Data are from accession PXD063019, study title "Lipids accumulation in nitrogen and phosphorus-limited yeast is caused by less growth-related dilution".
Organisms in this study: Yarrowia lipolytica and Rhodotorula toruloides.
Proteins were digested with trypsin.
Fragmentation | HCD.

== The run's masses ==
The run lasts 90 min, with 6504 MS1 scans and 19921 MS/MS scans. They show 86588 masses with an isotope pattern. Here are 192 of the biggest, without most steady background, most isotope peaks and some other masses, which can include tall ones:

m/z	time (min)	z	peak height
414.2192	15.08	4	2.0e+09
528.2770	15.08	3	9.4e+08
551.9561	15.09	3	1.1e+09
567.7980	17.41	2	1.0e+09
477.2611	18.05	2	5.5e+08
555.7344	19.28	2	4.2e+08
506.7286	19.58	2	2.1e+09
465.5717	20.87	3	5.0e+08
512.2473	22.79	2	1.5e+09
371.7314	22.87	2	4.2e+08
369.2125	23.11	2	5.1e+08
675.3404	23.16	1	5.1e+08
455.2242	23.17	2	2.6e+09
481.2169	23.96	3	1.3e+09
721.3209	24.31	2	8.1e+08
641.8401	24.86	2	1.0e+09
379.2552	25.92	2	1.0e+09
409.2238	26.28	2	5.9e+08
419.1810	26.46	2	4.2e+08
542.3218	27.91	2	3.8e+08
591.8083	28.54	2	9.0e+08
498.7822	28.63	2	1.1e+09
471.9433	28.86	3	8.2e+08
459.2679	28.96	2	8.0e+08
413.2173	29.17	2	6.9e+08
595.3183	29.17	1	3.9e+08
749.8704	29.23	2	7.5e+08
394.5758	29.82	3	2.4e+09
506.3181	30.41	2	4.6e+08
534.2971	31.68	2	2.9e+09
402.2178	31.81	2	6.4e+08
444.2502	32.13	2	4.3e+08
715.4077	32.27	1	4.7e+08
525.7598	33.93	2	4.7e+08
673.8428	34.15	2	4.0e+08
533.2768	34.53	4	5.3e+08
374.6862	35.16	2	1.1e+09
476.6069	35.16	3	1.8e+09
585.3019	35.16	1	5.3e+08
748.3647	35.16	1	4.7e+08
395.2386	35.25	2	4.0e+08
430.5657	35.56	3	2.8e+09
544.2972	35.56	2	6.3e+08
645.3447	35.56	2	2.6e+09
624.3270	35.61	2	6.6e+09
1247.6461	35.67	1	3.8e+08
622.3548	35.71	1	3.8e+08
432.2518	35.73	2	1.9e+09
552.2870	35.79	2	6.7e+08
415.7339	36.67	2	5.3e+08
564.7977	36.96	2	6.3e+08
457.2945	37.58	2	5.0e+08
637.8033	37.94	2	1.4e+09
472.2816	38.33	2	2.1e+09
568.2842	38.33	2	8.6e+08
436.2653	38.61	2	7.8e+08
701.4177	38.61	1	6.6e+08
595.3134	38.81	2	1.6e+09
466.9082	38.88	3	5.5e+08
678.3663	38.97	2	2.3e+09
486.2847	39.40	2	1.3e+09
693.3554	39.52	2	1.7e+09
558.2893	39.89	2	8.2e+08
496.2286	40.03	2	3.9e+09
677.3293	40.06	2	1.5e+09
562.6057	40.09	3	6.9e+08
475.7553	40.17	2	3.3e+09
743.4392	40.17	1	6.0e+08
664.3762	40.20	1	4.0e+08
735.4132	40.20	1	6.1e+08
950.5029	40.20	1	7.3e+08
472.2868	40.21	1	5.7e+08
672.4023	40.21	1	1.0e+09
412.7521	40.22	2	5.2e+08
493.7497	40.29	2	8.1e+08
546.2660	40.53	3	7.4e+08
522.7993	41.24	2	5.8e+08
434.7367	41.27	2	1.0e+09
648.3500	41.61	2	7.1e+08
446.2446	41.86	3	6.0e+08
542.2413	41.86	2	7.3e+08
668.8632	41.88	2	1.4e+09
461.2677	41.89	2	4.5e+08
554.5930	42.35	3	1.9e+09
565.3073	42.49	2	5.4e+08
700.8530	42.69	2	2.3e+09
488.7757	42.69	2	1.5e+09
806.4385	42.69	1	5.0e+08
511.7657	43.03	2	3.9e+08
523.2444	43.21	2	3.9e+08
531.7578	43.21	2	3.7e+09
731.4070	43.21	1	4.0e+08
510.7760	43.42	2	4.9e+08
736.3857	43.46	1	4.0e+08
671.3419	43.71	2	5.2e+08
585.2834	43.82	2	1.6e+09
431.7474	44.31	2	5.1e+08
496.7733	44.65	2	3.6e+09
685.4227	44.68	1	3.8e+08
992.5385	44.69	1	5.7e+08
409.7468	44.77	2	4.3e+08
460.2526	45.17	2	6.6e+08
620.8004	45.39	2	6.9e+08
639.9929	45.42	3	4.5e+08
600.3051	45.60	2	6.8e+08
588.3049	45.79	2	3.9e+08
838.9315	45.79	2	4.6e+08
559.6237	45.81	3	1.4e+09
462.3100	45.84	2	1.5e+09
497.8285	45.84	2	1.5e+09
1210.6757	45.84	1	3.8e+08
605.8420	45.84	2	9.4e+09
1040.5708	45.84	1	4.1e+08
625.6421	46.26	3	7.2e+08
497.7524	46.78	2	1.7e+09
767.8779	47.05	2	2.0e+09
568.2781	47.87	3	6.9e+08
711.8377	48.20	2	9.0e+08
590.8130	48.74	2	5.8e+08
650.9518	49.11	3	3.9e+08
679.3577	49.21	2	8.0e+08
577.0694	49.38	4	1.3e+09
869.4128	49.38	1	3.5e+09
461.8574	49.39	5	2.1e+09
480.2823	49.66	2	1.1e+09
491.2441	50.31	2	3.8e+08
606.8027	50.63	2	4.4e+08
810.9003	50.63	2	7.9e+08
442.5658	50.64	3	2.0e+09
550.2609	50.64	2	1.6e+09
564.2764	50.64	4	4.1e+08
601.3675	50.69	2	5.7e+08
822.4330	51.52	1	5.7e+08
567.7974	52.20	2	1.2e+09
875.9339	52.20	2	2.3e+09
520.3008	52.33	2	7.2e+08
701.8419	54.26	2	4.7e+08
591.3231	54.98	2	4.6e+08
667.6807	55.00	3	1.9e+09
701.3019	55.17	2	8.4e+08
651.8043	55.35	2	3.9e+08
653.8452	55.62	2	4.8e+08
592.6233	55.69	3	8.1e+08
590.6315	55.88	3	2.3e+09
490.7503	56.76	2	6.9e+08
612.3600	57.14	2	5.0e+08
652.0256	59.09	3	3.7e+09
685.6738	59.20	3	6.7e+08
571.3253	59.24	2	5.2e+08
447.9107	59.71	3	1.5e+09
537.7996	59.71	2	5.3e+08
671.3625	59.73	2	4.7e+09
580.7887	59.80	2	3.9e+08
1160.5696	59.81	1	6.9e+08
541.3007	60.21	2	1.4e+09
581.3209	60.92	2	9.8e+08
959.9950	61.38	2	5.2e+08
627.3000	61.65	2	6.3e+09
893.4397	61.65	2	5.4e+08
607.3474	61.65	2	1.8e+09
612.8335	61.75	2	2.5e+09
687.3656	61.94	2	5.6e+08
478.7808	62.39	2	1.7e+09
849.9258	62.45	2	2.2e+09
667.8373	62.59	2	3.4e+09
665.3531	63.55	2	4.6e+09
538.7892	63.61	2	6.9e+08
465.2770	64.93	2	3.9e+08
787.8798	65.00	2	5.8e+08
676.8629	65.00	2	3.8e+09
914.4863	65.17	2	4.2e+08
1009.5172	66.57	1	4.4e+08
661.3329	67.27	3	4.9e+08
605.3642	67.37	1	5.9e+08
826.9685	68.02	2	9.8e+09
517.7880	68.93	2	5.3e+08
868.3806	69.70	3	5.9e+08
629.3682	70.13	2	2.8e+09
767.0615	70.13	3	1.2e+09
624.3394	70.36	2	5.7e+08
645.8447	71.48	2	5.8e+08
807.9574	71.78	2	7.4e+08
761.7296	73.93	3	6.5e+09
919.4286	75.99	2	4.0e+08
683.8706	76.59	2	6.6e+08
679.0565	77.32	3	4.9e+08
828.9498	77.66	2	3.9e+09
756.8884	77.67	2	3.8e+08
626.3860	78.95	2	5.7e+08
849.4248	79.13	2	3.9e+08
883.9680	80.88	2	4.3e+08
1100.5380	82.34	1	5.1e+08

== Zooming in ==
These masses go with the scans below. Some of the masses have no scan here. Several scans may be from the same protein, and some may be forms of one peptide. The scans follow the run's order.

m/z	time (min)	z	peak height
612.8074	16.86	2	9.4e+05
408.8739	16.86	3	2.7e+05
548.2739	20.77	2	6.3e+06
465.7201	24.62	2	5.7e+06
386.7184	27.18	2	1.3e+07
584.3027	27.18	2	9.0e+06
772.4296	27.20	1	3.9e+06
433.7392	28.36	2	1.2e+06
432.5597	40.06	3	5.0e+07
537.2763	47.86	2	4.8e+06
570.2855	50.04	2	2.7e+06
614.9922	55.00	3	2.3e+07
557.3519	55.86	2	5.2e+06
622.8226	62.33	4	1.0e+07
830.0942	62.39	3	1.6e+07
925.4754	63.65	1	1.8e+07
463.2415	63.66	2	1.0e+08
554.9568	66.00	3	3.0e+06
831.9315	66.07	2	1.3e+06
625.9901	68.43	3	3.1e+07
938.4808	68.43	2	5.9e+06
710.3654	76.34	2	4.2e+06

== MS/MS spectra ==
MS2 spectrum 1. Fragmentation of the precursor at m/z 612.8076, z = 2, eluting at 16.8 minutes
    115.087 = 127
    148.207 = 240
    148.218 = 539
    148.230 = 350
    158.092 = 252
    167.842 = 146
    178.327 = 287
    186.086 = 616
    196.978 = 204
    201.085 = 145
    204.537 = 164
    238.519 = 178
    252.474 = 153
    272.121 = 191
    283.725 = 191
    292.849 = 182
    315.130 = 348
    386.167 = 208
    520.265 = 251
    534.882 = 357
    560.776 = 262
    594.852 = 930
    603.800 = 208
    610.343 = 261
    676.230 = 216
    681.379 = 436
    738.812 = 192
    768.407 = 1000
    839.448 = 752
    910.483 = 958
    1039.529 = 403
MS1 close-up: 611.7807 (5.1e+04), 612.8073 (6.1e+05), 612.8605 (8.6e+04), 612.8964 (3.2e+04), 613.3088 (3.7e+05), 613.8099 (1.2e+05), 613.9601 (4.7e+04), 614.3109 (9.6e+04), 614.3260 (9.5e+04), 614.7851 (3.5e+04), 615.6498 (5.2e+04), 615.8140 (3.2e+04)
Explained peaks: 610.343 is y6+; 681.379 is y7+ +A; 768.407 is y8+ +S; 839.448 is y9+ +A; 910.483 is y10+ +A; 1039.529 is y11+ +E; 520.265 is y11++; 186.086 is b2+ +NA; 315.130 is b3+ +E; 386.167 is b4+ +A; 158.092 is a2+; 603.800 is precursor-H2O++
Matches:
1. NAEAASAVAAGHR (prob. 99%)

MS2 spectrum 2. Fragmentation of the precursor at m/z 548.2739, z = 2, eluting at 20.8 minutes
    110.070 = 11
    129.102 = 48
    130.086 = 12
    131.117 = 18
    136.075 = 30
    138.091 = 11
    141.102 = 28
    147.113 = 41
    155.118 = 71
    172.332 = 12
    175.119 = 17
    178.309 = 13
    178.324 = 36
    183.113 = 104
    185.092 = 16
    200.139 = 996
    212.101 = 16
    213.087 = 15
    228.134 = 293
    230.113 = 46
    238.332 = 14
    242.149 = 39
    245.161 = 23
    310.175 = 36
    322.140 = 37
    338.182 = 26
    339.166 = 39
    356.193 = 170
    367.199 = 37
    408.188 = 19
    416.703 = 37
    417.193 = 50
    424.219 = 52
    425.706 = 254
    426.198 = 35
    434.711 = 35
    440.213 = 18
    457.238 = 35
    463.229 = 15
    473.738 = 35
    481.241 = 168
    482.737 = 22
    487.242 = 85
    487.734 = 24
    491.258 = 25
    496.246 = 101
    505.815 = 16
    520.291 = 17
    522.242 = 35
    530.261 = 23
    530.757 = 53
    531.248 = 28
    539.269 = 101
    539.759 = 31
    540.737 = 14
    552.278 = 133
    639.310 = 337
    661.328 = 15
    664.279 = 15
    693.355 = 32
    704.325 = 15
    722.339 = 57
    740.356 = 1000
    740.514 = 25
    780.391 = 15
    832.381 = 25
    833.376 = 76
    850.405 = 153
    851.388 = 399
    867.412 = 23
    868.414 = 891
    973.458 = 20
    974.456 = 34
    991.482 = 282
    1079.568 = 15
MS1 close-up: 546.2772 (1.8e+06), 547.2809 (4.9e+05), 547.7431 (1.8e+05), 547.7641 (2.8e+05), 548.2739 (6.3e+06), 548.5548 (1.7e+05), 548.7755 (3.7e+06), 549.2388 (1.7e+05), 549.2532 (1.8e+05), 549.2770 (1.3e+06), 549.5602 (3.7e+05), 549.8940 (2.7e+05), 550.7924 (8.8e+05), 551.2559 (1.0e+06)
Explained peaks: 147.113 is y1+ +K; 310.175 is y2+ +Y; 367.199 is y3+ +G; 424.219 is y4+ +G; 481.241 is y5+ +G; 552.278 is y6+ +A; 639.310 is y7+ +S; 740.356 is y8+ +T; 868.414 is y9+ +Q; 434.711 is y9++; 491.258 is y10++ +L; 228.134 is b2+ +NL; 356.193 is b3+ +Q; 457.238 is b4+ +T; 129.102 is y1-H2O+; 130.086 is y1-NH3+; 850.405 is y9-H2O+; 851.388 is y9-NH3+; 425.706 is y9-H2O++; 426.198 is y9-NH3++; 482.737 is y10-NH3++; 338.182 is b3-H2O+; 339.166 is b3-NH3+; 440.213 is b4-NH3+; 200.139 is a2+; 539.269 is precursor-H2O++; 539.759 is precursor-NH3++; 212.101 is internal QT-H2O; 230.113 is internal QT; 242.149 is internal LQ; 136.075 is Imm-Y
Matches:
1. NLQTSAGGGYK (prob. 99%)

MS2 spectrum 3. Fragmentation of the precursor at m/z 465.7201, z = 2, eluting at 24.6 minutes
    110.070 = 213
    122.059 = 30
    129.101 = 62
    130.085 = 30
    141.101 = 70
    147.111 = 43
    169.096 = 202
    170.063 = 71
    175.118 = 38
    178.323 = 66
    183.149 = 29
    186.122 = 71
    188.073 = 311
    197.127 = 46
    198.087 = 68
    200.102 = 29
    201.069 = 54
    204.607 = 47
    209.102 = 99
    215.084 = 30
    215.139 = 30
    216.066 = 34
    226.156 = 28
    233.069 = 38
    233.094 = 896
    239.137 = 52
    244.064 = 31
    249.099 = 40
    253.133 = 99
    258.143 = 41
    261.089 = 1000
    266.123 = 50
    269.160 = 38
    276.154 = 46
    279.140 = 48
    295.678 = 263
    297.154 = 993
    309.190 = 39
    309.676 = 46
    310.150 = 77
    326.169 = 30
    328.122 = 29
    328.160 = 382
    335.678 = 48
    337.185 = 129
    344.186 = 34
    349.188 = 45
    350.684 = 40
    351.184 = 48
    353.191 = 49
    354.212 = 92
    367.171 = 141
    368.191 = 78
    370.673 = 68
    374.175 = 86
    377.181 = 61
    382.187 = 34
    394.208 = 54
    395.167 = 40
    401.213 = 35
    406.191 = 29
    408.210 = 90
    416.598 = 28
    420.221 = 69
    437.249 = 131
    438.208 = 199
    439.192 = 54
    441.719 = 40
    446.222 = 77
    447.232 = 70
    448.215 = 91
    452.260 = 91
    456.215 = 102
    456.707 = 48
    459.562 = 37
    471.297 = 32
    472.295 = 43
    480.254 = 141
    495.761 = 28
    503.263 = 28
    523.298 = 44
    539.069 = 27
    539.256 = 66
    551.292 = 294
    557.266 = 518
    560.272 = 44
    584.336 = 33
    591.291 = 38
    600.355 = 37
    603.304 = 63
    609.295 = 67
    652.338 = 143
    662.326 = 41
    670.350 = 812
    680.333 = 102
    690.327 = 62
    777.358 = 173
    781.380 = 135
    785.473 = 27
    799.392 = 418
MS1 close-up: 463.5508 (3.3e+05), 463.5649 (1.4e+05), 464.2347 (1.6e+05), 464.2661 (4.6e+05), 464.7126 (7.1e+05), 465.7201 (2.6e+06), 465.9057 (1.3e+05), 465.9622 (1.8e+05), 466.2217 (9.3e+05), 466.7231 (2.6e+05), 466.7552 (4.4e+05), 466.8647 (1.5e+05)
Explained peaks: 328.160 is y3+ +HAT; 456.215 is y4+ +Q; 557.266 is y5+ +T; 279.140 is y5++; 670.350 is y6+ +I; 335.678 is y6++; 799.392 is y7+ +E; 261.089 is b2+ +ME; 374.175 is b3+ +I; 370.673 is b6++ +TQH; 406.191 is b7++ +A; 310.150 is y3-H2O+; 438.208 is y4-H2O+; 439.192 is y4-NH3+; 539.256 is y5-H2O+; 652.338 is y6-H2O+; 781.380 is y7-H2O+; 233.094 is a2+; 197.127 is internal IT-H2O; 209.102 is internal HA; 215.139 is internal IT; 266.123 is internal QH; 367.171 is internal TQH; 480.254 is internal ITQH; 110.070 is Imm-H
Matches:
1. MEITQHAT (prob. 99%)

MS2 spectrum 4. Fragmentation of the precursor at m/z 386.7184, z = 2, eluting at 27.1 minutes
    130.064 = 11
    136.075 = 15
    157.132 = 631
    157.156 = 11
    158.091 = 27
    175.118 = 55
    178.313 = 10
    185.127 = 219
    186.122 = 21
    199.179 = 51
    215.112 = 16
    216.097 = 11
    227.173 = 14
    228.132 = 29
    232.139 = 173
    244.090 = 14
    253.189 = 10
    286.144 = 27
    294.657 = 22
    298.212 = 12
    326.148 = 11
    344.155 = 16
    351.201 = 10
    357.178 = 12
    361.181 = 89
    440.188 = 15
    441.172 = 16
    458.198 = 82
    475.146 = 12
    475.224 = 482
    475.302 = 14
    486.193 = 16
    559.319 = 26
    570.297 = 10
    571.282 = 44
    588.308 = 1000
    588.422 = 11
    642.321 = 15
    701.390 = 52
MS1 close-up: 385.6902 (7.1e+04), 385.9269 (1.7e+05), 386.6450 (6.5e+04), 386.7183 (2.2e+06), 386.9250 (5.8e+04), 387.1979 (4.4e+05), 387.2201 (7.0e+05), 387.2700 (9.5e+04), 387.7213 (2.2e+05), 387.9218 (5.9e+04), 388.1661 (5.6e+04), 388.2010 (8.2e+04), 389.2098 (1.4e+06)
Explained peaks: 175.118 is y1+ +R; 232.139 is y2+ +G; 361.181 is y3+ +E; 475.224 is y4+ +N; 588.308 is y5+ +L; 294.657 is y5++; 701.390 is y6+ +L; 351.201 is y6++; 185.127 is b2+ +AL; 298.212 is b3+ +L; 158.091 is y1-NH3+; 215.112 is y2-NH3+; 344.155 is y3-NH3+; 458.198 is y4-NH3+; 570.297 is y5-H2O+; 571.282 is y5-NH3+; 286.144 is y5-NH3++; 157.132 is a2+; 199.179 is internal LL-CO; 216.097 is internal NE-CO; 227.173 is internal LL; 228.132 is internal LN; 244.090 is internal NE; 357.178 is internal LNE
Matches:
1. ALLNEGR (prob. 95%)

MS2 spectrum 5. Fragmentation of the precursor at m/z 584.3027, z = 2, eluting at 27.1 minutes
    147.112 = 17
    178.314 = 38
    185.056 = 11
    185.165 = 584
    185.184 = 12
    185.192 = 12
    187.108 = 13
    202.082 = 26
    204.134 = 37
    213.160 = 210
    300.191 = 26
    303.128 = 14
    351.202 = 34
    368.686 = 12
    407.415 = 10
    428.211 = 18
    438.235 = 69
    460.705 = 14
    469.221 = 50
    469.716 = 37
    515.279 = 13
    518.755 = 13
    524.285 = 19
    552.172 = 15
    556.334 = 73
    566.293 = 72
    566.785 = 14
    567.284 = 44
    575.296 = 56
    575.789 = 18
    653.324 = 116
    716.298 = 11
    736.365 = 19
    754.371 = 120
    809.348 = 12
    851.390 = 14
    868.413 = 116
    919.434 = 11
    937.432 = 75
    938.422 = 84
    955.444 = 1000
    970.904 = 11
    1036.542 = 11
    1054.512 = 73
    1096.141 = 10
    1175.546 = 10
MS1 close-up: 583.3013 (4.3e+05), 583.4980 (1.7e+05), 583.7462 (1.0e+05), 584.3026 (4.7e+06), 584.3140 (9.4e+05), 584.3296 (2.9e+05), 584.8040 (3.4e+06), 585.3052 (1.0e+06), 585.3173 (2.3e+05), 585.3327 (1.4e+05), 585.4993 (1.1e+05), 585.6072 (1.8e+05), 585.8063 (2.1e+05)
Explained peaks: 147.112 is y1+ +K; 204.134 is y2+ +G; 351.202 is y3+ +F; 438.235 is y4+ +S; 566.293 is y5+ +Q; 653.324 is y6+ +S; 754.371 is y7+ +T; 868.413 is y8+ +N; 955.444 is y9+ +S; 1054.512 is y10+ +V; 213.160 is b2+ +LV; 300.191 is b3+ +S; 515.279 is b5+ +NT; 187.108 is y2-NH3+; 736.365 is y7-H2O+; 368.686 is y7-H2O++; 851.390 is y8-NH3+; 937.432 is y9-H2O+; 938.422 is y9-NH3+; 469.221 is y9-H2O++; 469.716 is y9-NH3++; 518.755 is y10-H2O++; 185.165 is a2+; 575.296 is precursor-H2O++; 575.789 is precursor-NH3++; 202.082 is internal SN; 303.128 is internal SNT
Matches:
1. LVSNTSQSFGK (prob. 99%)

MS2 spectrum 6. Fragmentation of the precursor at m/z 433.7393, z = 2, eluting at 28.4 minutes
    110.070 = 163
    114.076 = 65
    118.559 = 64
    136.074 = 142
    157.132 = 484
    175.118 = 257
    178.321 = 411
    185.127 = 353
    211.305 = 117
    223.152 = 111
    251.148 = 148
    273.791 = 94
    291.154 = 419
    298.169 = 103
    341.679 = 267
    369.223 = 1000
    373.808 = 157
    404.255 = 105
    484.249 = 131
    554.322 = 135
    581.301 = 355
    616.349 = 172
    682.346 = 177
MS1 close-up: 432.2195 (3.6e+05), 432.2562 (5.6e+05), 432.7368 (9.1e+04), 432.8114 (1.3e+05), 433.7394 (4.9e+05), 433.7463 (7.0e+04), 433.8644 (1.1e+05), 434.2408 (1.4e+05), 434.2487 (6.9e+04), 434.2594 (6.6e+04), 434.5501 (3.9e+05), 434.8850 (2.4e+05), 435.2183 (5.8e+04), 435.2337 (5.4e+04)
Explained peaks: 175.118 is y1+ +R; 369.223 is y3+ +PP; 484.249 is y4+ +D; 581.301 is y5+ +P; 291.154 is y5++; 682.346 is y6+ +T; 341.679 is y6++; 185.127 is b2+ +AI; 157.132 is a2+
Matches:
1. AITPDPPR (prob. 90%)

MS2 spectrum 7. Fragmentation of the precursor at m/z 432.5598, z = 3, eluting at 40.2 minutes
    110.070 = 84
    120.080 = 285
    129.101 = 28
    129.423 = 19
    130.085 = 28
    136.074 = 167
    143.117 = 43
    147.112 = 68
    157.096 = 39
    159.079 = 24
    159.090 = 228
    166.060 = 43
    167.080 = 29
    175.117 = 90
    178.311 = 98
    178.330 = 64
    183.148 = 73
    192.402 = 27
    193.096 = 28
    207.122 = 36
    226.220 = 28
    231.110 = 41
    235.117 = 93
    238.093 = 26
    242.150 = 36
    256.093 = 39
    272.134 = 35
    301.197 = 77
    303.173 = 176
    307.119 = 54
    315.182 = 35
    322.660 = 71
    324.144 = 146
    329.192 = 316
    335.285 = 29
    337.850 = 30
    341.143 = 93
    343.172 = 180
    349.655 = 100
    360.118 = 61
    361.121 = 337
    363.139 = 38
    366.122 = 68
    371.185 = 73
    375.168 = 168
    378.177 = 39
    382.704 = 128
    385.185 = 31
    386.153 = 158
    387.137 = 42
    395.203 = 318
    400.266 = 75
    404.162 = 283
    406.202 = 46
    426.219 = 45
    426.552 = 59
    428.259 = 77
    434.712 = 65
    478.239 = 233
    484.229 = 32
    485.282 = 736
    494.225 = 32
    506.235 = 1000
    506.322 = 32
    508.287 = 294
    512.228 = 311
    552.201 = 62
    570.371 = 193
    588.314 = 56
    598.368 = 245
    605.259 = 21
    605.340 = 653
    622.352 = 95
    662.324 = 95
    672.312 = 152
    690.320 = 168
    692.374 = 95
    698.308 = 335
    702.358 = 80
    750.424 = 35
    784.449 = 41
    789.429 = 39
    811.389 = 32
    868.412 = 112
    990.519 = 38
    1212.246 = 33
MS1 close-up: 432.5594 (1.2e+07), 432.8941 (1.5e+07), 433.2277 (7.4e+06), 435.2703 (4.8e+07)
Explained peaks: 147.112 is y1+ +K; 375.168 is y2+ +C[Nethylmaleimide]; 512.228 is y3+ +H; 698.308 is y4+ +W; 349.655 is y4++; 811.389 is y5+ +I; 406.202 is y5++; 868.412 is y6+ +G; 434.712 is y6++; 329.192 is b3+ +RTA; 428.259 is b4+ +V; 485.282 is b5+ +G; 598.368 is b6+ +I; 784.449 is b7+ +W; 129.101 is y1-H2O+; 130.085 is y1-NH3+; 341.143 is y4-NH3++; 301.197 is a3+; 400.266 is a4+; 570.371 is a6+; 426.552 is precursor-H2O+++; 552.201 is internal WHC[Nethylmaleimide]; 110.070 is Imm-H; 159.090 is Imm-W
Matches:
1. RTAVGIWHC[Nethylmaleimide]K (prob. 99%)

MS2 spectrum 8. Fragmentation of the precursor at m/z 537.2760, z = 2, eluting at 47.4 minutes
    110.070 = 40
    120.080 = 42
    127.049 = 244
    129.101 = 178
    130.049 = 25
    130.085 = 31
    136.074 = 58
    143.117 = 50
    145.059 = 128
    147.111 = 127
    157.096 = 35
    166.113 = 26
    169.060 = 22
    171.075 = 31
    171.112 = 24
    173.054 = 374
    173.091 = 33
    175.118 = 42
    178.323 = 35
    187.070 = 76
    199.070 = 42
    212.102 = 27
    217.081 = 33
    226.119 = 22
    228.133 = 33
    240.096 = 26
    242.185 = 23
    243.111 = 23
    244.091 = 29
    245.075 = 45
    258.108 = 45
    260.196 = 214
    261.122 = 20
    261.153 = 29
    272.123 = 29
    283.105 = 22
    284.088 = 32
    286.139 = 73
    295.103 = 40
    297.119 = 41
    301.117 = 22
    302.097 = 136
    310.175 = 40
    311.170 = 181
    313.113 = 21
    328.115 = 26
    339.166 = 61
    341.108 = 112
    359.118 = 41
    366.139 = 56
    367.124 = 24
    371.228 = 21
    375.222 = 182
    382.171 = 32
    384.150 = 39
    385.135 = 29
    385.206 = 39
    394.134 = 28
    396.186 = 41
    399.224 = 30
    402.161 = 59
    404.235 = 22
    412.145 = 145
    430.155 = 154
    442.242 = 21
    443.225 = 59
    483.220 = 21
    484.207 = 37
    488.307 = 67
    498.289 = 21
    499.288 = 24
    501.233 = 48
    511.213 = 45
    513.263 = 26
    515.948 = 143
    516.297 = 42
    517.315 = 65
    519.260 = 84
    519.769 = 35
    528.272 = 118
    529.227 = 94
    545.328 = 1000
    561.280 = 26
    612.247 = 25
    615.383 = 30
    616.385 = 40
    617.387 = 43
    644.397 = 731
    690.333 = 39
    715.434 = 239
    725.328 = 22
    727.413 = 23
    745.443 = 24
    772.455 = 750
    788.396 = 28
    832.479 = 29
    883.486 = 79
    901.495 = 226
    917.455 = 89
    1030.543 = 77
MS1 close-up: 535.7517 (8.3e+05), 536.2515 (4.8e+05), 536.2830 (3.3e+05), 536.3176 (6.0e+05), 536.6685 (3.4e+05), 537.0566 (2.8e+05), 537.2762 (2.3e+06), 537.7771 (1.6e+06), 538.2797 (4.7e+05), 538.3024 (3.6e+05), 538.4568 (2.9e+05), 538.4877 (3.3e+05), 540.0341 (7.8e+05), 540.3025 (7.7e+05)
Explained peaks: 147.111 is y1+ +K; 260.196 is y2+ +L; 375.222 is y3+ +D; 488.307 is y4+ +L; 545.328 is y5+ +G; 644.397 is y6+ +V; 715.434 is y7+ +A; 772.455 is y8+ +G; 901.495 is y9+ +E; 173.054 is b2+ +GD; 302.097 is b3+ +E; 359.118 is b4+ +G; 430.155 is b5+ +A; 529.227 is b6+ +V; 129.101 is y1-H2O+; 130.085 is y1-NH3+; 242.185 is y2-H2O+; 883.486 is y9-H2O+; 442.242 is y9-H2O++; 284.088 is b3-H2O+; 341.108 is b4-H2O+; 412.145 is b5-H2O+; 511.213 is b6-H2O+; 145.059 is a2+; 402.161 is a5+; 528.272 is precursor-H2O++; 143.117 is internal AV-CO; 157.096 is internal VG; 169.060 is internal EG-H2O; 171.112 is internal AV; 187.070 is internal EG; 217.081 is internal DE-CO; 228.133 is internal GAV; 240.096 is internal EGA-H2O; 245.075 is internal DE; 258.108 is internal EGA; 286.139 is internal GLD; 385.206 is internal VGLD; 399.224 is internal GLDL
Matches:
1. GDEGAVGLDLK (prob. 99%)

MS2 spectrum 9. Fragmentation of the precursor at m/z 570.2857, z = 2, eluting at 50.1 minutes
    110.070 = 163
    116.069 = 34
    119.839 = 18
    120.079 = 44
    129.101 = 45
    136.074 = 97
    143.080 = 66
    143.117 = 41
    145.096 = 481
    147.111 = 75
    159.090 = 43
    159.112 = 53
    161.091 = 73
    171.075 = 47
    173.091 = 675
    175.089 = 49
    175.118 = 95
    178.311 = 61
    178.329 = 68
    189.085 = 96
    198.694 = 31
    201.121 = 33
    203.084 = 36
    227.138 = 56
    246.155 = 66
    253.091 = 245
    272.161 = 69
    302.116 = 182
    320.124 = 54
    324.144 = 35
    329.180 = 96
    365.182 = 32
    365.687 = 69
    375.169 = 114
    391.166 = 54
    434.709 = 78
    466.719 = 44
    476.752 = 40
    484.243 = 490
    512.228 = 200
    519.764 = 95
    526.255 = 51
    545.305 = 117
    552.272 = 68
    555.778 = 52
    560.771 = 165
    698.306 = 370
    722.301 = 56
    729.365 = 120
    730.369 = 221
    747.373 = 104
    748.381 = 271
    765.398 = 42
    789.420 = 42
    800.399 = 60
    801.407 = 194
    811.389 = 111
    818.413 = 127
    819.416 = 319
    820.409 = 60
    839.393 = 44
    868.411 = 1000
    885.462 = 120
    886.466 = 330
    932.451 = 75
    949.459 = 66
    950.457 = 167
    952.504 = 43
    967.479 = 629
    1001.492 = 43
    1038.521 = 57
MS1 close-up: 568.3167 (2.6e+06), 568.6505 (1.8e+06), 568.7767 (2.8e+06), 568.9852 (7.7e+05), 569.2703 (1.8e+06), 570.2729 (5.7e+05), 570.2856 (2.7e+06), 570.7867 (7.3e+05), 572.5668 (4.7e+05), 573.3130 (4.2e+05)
Relative to scan 7, the neutral mass is about 156.10 Da lighter. Recurring here: that scan's y1+, y2+, y3+, y4+, y5+, y6+ and y6++. Shifted by that mass: that scan's b3+ to 173.091 (b2+ here), b4+ to 272.161 (b3+ here), b5+ to 329.180 (b4+ here).
Explained peaks: 147.111 is y1+ +K; 375.169 is y2+ +C[Nethylmaleimide]; 512.228 is y3+ +H; 698.306 is y4+ +W; 811.389 is y5+ +I; 868.411 is y6+ +G; 434.709 is y6++; 967.479 is y7+ +V; 484.243 is y7++; 1038.521 is y8+ +A; 519.764 is y8++; 173.091 is b2+ +TA; 272.161 is b3+ +V; 329.180 is b4+ +G; 765.398 is b7+ +IWH; 129.101 is y1-H2O+; 950.457 is y7-NH3+; 145.096 is a2+; 324.144 is internal WH; 110.070 is Imm-H; 159.090 is Imm-W
Matches:
1. TAVGIWHC[Nethylmaleimide]K (prob. 99%)

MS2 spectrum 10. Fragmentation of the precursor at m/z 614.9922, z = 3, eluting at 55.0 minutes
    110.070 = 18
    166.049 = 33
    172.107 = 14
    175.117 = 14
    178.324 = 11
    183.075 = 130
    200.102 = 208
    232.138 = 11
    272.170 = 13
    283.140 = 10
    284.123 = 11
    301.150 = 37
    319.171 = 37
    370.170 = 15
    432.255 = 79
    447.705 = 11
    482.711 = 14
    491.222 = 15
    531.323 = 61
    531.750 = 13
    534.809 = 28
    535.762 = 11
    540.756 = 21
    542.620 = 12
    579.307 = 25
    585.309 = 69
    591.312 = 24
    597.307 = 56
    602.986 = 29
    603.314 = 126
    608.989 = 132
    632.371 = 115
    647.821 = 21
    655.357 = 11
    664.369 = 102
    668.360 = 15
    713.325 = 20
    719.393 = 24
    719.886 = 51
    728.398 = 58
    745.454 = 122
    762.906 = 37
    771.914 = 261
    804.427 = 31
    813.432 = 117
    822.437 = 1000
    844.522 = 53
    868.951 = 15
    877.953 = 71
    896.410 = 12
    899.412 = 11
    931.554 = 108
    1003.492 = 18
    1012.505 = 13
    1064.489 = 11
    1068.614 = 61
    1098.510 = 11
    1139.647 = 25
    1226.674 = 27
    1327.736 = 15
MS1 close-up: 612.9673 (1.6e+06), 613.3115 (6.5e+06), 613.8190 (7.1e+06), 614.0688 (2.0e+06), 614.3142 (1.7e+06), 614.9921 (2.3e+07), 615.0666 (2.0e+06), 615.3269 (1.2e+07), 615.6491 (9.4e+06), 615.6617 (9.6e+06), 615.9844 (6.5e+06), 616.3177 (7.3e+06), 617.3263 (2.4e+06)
Explained peaks: 175.117 is y1+ +R; 232.138 is y2+ +G; 319.171 is y3+ +S; 432.255 is y4+ +L; 531.323 is y5+ +V; 632.371 is y6+ +T; 745.454 is y7+ +L; 844.522 is y8+ +V; 931.554 is y9+ +S; 1068.614 is y10+ +H; 534.809 is y10++; 1139.647 is y11+ +A; 1226.674 is y12+ +S; 1327.736 is y13+ +T; 664.369 is y13++; 728.398 is y14++ +Q; 771.914 is y15++ +S; 822.437 is y16++ +T; 591.312 is y17+++ +Q; 200.102 is b2+ +AQ; 301.150 is b3+ +T; 1098.510 is b11+; 762.906 is b15++; 655.357 is y13-H2O++; 719.393 is y14-H2O++; 719.886 is y14-NH3++; 813.432 is y16-H2O++; 877.953 is y17-NH3++; 183.075 is b2-NH3+; 283.140 is b3-H2O+; 284.123 is b3-NH3+; 370.170 is b4-H2O+; 447.705 is b9-H2O++; 491.222 is b10-H2O++; 540.756 is b11-H2O++; 647.821 is b13-H2O++; 172.107 is a2+; 608.989 is precursor-H2O+++; 110.070 is Imm-H
Matches:
1. AQTSQTSAHSVLTVLSGR (prob. 99%)

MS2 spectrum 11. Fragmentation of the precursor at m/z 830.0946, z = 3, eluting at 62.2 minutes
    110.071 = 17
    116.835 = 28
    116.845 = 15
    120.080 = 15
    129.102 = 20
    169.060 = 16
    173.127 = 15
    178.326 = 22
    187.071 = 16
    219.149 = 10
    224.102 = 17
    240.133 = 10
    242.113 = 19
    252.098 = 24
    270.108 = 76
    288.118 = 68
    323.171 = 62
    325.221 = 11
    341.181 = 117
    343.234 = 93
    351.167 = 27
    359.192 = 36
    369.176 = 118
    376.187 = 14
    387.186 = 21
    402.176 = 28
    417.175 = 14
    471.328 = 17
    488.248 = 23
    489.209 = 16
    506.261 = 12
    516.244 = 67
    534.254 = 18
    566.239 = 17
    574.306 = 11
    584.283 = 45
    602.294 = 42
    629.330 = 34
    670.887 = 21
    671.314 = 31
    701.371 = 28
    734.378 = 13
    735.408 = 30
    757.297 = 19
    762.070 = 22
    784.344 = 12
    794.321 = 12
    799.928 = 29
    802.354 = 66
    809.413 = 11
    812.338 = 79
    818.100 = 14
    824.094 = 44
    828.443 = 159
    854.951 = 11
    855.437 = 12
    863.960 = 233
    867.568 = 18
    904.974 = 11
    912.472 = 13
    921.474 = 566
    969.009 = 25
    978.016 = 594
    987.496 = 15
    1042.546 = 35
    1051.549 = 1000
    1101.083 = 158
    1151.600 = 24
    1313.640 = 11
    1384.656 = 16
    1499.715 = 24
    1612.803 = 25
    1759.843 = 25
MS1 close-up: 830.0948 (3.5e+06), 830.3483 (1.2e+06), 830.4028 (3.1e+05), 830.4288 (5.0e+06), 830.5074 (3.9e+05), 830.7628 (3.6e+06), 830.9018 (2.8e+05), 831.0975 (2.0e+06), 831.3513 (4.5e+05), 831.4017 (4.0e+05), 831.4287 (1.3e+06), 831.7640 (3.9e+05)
Explained peaks: 343.234 is y3+ +PVK; 471.328 is y4+ +K; 867.568 is y8+; 670.887 is y12++; 735.408 is y13++ +E; 799.928 is y14++ +E; 828.443 is y15++ +G; 863.960 is y16++ +A; 921.474 is y17++ +D; 978.016 is y18++ +L; 1051.549 is y19++ +F; 1101.083 is y20++ +V; 1151.600 is y21++ +T; 187.071 is b2+ +EG; 288.118 is b3+ +T; 387.186 is b4+ +V; 534.254 is b5+ +F; 129.102 is y1-H2O+; 325.221 is y3-H2O+; 854.951 is y16-H2O++; 912.472 is y17-H2O++; 969.009 is y18-H2O++; 1042.546 is y19-H2O++; 169.060 is b2-H2O+; 270.108 is b3-H2O+; 369.176 is b4-H2O+; 516.244 is b5-H2O+; 629.330 is b6-H2O+; 802.354 is b15-H2O++; 359.192 is a4+; 506.261 is a5+; 824.094 is precursor-H2O+++; 376.187 is internal FLD; 120.080 is Imm-F
Matches:
1. EGTVFLDAGEEGMREPISVKPVK (prob. 99%)

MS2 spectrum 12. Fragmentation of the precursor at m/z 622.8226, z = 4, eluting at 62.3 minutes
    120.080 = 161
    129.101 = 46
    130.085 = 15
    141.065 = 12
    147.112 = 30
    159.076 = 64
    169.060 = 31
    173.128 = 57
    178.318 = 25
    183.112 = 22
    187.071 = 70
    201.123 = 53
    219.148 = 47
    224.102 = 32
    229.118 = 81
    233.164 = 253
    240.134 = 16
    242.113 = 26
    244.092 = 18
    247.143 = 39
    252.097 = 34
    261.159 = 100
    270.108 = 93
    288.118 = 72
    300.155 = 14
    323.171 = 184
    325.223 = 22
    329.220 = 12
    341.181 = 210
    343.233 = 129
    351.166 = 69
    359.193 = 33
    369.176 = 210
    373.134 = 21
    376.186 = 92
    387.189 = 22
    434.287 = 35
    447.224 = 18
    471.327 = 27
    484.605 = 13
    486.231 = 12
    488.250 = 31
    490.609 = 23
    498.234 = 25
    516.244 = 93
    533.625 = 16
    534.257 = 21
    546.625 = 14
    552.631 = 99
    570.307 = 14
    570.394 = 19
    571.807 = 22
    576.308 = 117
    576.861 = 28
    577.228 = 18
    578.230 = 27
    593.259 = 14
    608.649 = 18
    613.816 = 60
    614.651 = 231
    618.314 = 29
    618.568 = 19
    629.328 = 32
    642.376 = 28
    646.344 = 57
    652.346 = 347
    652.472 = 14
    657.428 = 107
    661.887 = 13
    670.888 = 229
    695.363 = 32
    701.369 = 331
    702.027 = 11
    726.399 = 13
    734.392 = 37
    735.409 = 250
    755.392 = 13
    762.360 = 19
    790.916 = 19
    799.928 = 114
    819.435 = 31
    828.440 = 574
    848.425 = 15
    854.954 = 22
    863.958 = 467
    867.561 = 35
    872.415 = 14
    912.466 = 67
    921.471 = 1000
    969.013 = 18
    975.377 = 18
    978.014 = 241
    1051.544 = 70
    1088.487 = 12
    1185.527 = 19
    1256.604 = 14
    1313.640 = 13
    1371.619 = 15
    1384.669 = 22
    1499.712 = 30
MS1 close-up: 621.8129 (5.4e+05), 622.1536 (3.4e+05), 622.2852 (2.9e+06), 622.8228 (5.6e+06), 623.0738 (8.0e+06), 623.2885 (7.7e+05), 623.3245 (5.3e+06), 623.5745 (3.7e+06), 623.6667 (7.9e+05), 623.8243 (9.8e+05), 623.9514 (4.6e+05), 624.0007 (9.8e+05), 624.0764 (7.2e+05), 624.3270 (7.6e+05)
The same neutral mass as scan 11, in a different charge state and at about the same time. Shared peaks include scan 11's y12++, y13++, y14++, y15++, y16++, y17++, y18++ and y19++.
Explained peaks: 147.112 is y1+ +K; 343.233 is y3+ +PV; 471.327 is y4+ +K; 570.394 is y5+ +V; 657.428 is y6+ +S; 329.220 is y6++; 867.561 is y8+ +PI; 434.287 is y8++; 576.861 is y10++ +RE; 642.376 is y11++ +M; 670.888 is y12++ +G; 735.409 is y13++ +E; 490.609 is y13+++; 799.928 is y14++ +E; 533.625 is y14+++; 828.440 is y15++ +G; 552.631 is y15+++; 863.958 is y16++ +A; 576.308 is y16+++; 921.471 is y17++ +D; 614.651 is y17+++; 978.014 is y18++ +L; 652.346 is y18+++; 1051.544 is y19++ +F; 701.369 is y19+++; 734.392 is y20+++ +V; 187.071 is b2+ +EG; 288.118 is b3+ +T; 387.189 is b4+ +V; 534.257 is b5+ +F; 762.360 is b7+ +LD; 129.101 is y1-H2O+; 130.085 is y1-NH3+; 325.223 is y3-H2O+; 661.887 is y12-H2O++; 726.399 is y13-H2O++; 819.435 is y15-H2O++; 854.954 is y16-H2O++; 912.466 is y17-H2O++; 969.013 is y18-H2O++; 169.060 is b2-H2O+; 270.108 is b3-H2O+; 369.176 is b4-H2O+; 516.244 is b5-H2O+; 629.328 is b6-H2O+; 872.415 is b9-H2O+; 159.076 is a2+; 359.193 is a4+; 618.314 is precursor-H2O++++; 618.568 is precursor-NH3++++; 173.128 is internal TV-CO; 183.112 is internal TV-H2O; 201.123 is internal TV; 219.148 is internal VF-CO; 229.118 is internal LD; 233.164 is internal FL-CO; 244.092 is internal DAG; 247.143 is internal VF; 261.159 is internal FL; 300.155 is internal LDA; 373.134 is internal DAGE; 376.186 is internal FLD; 447.224 is internal FLDA; 120.080 is Imm-F
Matches:
1. EGTVFLDAGEEGMREPISVKPVK (prob. 99%)

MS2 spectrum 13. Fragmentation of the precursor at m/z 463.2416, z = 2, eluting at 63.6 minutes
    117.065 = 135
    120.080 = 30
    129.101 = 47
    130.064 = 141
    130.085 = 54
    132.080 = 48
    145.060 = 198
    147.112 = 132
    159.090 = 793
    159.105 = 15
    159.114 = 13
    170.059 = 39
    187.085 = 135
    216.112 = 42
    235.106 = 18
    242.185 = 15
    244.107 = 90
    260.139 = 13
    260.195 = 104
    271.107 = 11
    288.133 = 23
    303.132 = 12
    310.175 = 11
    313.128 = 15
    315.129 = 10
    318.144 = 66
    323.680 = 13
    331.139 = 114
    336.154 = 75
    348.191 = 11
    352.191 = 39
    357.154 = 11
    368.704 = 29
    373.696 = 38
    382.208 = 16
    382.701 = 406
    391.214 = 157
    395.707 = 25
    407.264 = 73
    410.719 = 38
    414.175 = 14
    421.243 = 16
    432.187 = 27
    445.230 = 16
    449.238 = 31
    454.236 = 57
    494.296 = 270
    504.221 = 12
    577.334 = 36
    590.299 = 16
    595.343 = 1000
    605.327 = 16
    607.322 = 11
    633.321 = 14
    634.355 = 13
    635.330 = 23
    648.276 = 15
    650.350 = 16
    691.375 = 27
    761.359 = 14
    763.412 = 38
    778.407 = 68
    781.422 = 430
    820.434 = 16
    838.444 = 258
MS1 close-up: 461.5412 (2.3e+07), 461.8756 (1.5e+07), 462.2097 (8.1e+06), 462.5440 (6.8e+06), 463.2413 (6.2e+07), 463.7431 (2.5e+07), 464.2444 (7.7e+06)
Explained peaks: 147.112 is y1+ +K; 260.195 is y2+ +L; 407.264 is y3+ +F; 494.296 is y4+ +S; 595.343 is y5+ +T; 781.422 is y6+ +W; 391.214 is y6++; 838.444 is y7+ +G; 145.060 is b2+ +SG; 331.139 is b3+ +W; 432.187 is b4+ +T; 129.101 is y1-H2O+; 130.085 is y1-NH3+; 242.185 is y2-H2O+; 577.334 is y5-H2O+; 763.412 is y6-H2O+; 382.208 is y6-H2O++; 382.701 is y6-NH3++; 820.434 is y7-H2O+; 410.719 is y7-H2O++; 313.128 is b3-H2O+; 414.175 is b4-H2O+; 648.276 is b6-H2O+; 761.359 is b7-H2O+; 117.065 is a2+; 454.236 is precursor-H2O++; 216.112 is internal GW-CO; 235.106 is internal SF; 244.107 is internal GW; 260.139 is internal WT-CO; 288.133 is internal WT; 318.144 is internal TSF-H2O; 336.154 is internal TSF; 348.191 is internal SFL; 449.238 is internal TSFL; 120.080 is Imm-F; 159.090 is Imm-W
Matches:
1. SGWTSFLK (prob. 99%)

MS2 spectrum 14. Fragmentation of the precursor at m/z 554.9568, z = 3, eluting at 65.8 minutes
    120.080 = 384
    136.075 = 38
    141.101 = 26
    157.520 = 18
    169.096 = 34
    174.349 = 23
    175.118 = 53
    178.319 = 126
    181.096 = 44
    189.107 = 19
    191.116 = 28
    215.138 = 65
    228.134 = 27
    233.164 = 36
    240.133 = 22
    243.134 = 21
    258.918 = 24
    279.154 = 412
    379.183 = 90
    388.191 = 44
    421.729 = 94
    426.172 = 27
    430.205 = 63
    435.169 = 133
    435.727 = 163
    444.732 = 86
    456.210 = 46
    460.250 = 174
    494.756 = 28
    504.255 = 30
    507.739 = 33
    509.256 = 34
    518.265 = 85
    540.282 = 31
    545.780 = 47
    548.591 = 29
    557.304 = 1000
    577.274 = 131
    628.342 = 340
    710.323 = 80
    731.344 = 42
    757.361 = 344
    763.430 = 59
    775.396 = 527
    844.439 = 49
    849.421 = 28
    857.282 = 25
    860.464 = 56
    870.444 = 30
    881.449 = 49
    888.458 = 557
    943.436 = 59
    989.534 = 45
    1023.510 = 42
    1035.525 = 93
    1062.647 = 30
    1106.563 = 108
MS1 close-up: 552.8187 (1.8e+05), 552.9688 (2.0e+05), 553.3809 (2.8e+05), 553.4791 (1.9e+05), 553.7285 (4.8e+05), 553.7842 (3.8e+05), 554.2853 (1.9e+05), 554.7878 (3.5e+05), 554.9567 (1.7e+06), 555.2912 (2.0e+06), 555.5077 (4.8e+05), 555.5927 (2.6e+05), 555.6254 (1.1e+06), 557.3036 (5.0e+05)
Explained peaks: 175.118 is y1+ +R; 460.250 is y4+ +PST; 557.304 is y5+ +P; 279.154 is y5++; 628.342 is y6+ +A; 989.534 is y9+ +TLF; 430.205 is b4+; 577.274 is b5+ +F; 388.191 is b7++ +PT; 888.458 is b8+ +L; 444.732 is b8++; 1035.525 is b9+ +F; 518.265 is b9++; 1106.563 is b10+ +A; 540.282 is y5-NH3+; 757.361 is b7-H2O+; 379.183 is b7-H2O++; 870.444 is b8-H2O+; 435.727 is b8-H2O++; 509.256 is b9-H2O++; 860.464 is a8+; 141.101 is internal AP-CO; 169.096 is internal AP; 215.138 is internal TL; 120.080 is Imm-F
Matches:
1. SRADFPTLFAPPSTR (prob. 99%)

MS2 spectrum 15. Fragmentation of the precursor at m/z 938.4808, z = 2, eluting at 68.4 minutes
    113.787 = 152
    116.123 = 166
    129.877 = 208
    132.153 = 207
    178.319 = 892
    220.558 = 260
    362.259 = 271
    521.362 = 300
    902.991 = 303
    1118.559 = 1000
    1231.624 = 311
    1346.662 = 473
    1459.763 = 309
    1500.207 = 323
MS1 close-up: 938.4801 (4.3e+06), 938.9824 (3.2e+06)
Explained peaks: 1118.559 is y10+; 1231.624 is y11+ +L; 1346.662 is y12+ +D; 1459.763 is y13+ +I
Matches:
1. GPVYIDLPSHSLSTFSR (prob. 90%)

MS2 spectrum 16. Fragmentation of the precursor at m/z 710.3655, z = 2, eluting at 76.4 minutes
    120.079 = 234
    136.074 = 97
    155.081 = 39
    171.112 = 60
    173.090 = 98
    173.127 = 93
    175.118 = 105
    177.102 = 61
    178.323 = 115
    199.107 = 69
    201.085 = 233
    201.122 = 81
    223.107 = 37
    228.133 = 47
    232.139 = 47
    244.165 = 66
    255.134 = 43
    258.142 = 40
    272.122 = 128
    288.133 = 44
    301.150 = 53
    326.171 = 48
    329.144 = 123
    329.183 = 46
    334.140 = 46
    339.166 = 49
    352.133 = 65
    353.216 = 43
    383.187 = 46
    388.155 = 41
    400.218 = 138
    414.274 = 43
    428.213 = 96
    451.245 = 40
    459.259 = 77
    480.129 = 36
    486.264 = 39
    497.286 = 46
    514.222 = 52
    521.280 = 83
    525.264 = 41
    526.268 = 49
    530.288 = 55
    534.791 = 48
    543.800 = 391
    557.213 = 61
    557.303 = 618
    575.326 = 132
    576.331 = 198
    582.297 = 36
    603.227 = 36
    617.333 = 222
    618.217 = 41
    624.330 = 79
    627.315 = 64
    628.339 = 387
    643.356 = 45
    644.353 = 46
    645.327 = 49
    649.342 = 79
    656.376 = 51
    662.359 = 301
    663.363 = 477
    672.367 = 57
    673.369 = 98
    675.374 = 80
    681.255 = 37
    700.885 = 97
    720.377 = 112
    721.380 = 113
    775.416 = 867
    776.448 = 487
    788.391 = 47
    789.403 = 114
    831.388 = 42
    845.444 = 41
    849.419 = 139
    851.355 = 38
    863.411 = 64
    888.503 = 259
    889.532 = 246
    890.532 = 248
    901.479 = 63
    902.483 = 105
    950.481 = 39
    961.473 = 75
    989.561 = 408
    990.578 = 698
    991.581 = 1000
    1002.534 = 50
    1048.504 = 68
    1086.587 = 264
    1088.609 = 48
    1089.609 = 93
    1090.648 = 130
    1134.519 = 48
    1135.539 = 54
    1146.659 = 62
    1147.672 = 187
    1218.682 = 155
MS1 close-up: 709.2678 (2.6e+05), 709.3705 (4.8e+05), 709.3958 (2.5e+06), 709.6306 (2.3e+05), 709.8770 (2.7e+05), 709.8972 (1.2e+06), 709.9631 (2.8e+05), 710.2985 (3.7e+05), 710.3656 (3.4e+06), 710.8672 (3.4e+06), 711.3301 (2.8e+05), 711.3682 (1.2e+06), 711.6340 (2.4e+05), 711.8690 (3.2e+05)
Against scan 14, this peptide measures about 243.13 Da lighter. The peaks in common include scan 14's y1+, y5+ and y6+. Shifted by that mass: that scan's b5+ to 334.140 (b3+ here), b8+ to 645.327 (b6+ here).
Explained peaks: 175.118 is y1+ +R; 557.303 is y5+; 628.339 is y6+ +A; 775.416 is y7+ +F; 888.503 is y8+ +L; 989.561 is y9+ +T; 1086.587 is y10+ +P; 543.800 is y10++; 617.333 is y11++ +F; 334.140 is b3+ +ADF; 645.327 is b6+ +PTL; 486.264 is y9-H2O++; 534.791 is y10-H2O++; 514.222 is b5-H2O+; 627.315 is b6-H2O+; 459.259 is internal FPTL; 120.079 is Imm-F
Matches:
1. ADFPTLFAPPSTR (prob. 99%)

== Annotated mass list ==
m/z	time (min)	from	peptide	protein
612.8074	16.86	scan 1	NAEAASAVAAGHR	GTPase activating protein (A0A2T0A022)
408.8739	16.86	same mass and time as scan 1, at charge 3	NAEAASAVAAGHR	GTPase activating protein (A0A2T0A022)
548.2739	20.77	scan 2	NLQTSAGGGYK	BY PROTMAP: gi|472580433|gb|EMS18233.1| chromatin structure-remodeling complex protein Rsc1 [Rhodosporidium toruloides NP11] gi|647395148|emb|CDR36354.1| RHTO0S02e00848g1_1 [Rhodosporidium toruloides] (A0A0K3C7U3)
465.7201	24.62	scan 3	MEITQHAT	60S ribosomal protein L37a (A0A061BBT3)
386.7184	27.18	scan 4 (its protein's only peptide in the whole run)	ALLNEGR	FGENESH: predicted gene_4.100 protein (A0A0K3CC39) (rests on one peptide)
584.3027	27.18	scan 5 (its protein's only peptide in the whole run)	LVSNTSQSFGK	tRNA (guanine(10)-N(2))-methyltransferase (A0A511KDN0) (rests on one peptide)
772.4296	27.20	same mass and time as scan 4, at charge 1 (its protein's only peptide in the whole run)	ALLNEGR	FGENESH: predicted gene_4.100 protein (A0A0K3CC39) (rests on one peptide)
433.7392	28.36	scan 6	AITPDPPR	GTPase activating protein (A0A2T0A022)
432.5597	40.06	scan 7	RTAVGIWHC[Nethylmaleimide]K	60S ribosomal protein L37a (A0A061BBT3)
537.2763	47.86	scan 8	GDEGAVGLDLK	BY PROTMAP: gi|472580433|gb|EMS18233.1| chromatin structure-remodeling complex protein Rsc1 [Rhodosporidium toruloides NP11] gi|647395148|emb|CDR36354.1| RHTO0S02e00848g1_1 [Rhodosporidium toruloides] (A0A0K3C7U3)
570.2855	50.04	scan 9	TAVGIWHC[Nethylmaleimide]K	60S ribosomal protein L37a (A0A061BBT3)
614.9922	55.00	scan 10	AQTSQTSAHSVLTVLSGR	GTPase activating protein (A0A2T0A022)
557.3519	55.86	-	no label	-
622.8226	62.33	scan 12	EGTVFLDAGEEGMREPISVKPVK	BY PROTMAP: gi|647401991|emb|CDR48298.1| RHTO0S17e00672g1_1 [Rhodosporidium toruloides] (A0A0K3CT76)
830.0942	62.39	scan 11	EGTVFLDAGEEGMREPISVKPVK	BY PROTMAP: gi|647401991|emb|CDR48298.1| RHTO0S17e00672g1_1 [Rhodosporidium toruloides] (A0A0K3CT76)
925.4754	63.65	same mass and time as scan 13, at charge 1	SGWTSFLK	BY PROTMAP: gi|647401991|emb|CDR48298.1| RHTO0S17e00672g1_1 [Rhodosporidium toruloides] (A0A0K3CT76)
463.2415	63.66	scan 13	SGWTSFLK	BY PROTMAP: gi|647401991|emb|CDR48298.1| RHTO0S17e00672g1_1 [Rhodosporidium toruloides] (A0A0K3CT76)
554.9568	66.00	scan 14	SRADFPTLFAPPSTR	Pterin-binding domain-containing protein (A0A0K3CBL3)
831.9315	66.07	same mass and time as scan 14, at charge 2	SRADFPTLFAPPSTR	Pterin-binding domain-containing protein (A0A0K3CBL3)
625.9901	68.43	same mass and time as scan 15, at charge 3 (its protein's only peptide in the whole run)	GPVYIDLPSHSLSTFSR	BY PROTMAP: gi|472580907|gb|EMS18674.1| mitochondrial metallopeptidase [Rhodosporidium toruloides NP11] gi|647403447|emb|CDR49561.1| RHTO0S28e00474g1_1 [Rhodosporidium toruloides] (A0A0K3CE38) (rests on one peptide)
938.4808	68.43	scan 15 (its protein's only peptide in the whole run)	GPVYIDLPSHSLSTFSR	BY PROTMAP: gi|472580907|gb|EMS18674.1| mitochondrial metallopeptidase [Rhodosporidium toruloides NP11] gi|647403447|emb|CDR49561.1| RHTO0S28e00474g1_1 [Rhodosporidium toruloides] (A0A0K3CE38) (rests on one peptide)
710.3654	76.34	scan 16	ADFPTLFAPPSTR	Pterin-binding domain-containing protein (A0A0K3CBL3)

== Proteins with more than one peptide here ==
- Scans 1, 6 and 10: 3 peptides of GTPase activating protein (AAT19DRAFT_10181, A0A2T0A022). These scans cover residues 269-289 and 1579-1596 of its 1694 residues.
- Scans 2 and 8: 2 peptides of BY PROTMAP: gi|472580433|gb|EMS18233.1| chromatin structure-remodeling complex protein Rsc1 [Rhodosporidium toruloides NP11] gi|647395148|emb|CDR36354.1| RHTO0S02e00848g1_1 [Rhodosporidium toruloides] (FGENESH: predicted gene_1.426, A0A0K3C7U3). These scans cover residues 20-30 and 422-432 of its 783 residues.
- Scans 3, 7 and 9: 3 peptides of 60S ribosomal protein L37a (FGENESH: predicted gene_2.640, A0A061BBT3). These scans cover residues 29-36 and 49-58 of its 92 residues.
- Scans 11, 12 and 13: 2 peptides of BY PROTMAP: gi|647401991|emb|CDR48298.1| RHTO0S17e00672g1_1 [Rhodosporidium toruloides] (FGENESH: predicted gene_13.122, A0A0K3CT76). These scans cover residues 14-21 and 269-291 of its 378 residues.
- Scans 14 and 16: 2 peptides of Pterin-binding domain-containing protein (FGENESH: predicted gene_5.550, A0A0K3CBL3). These scans cover residues 299-313 of its 1185 residues.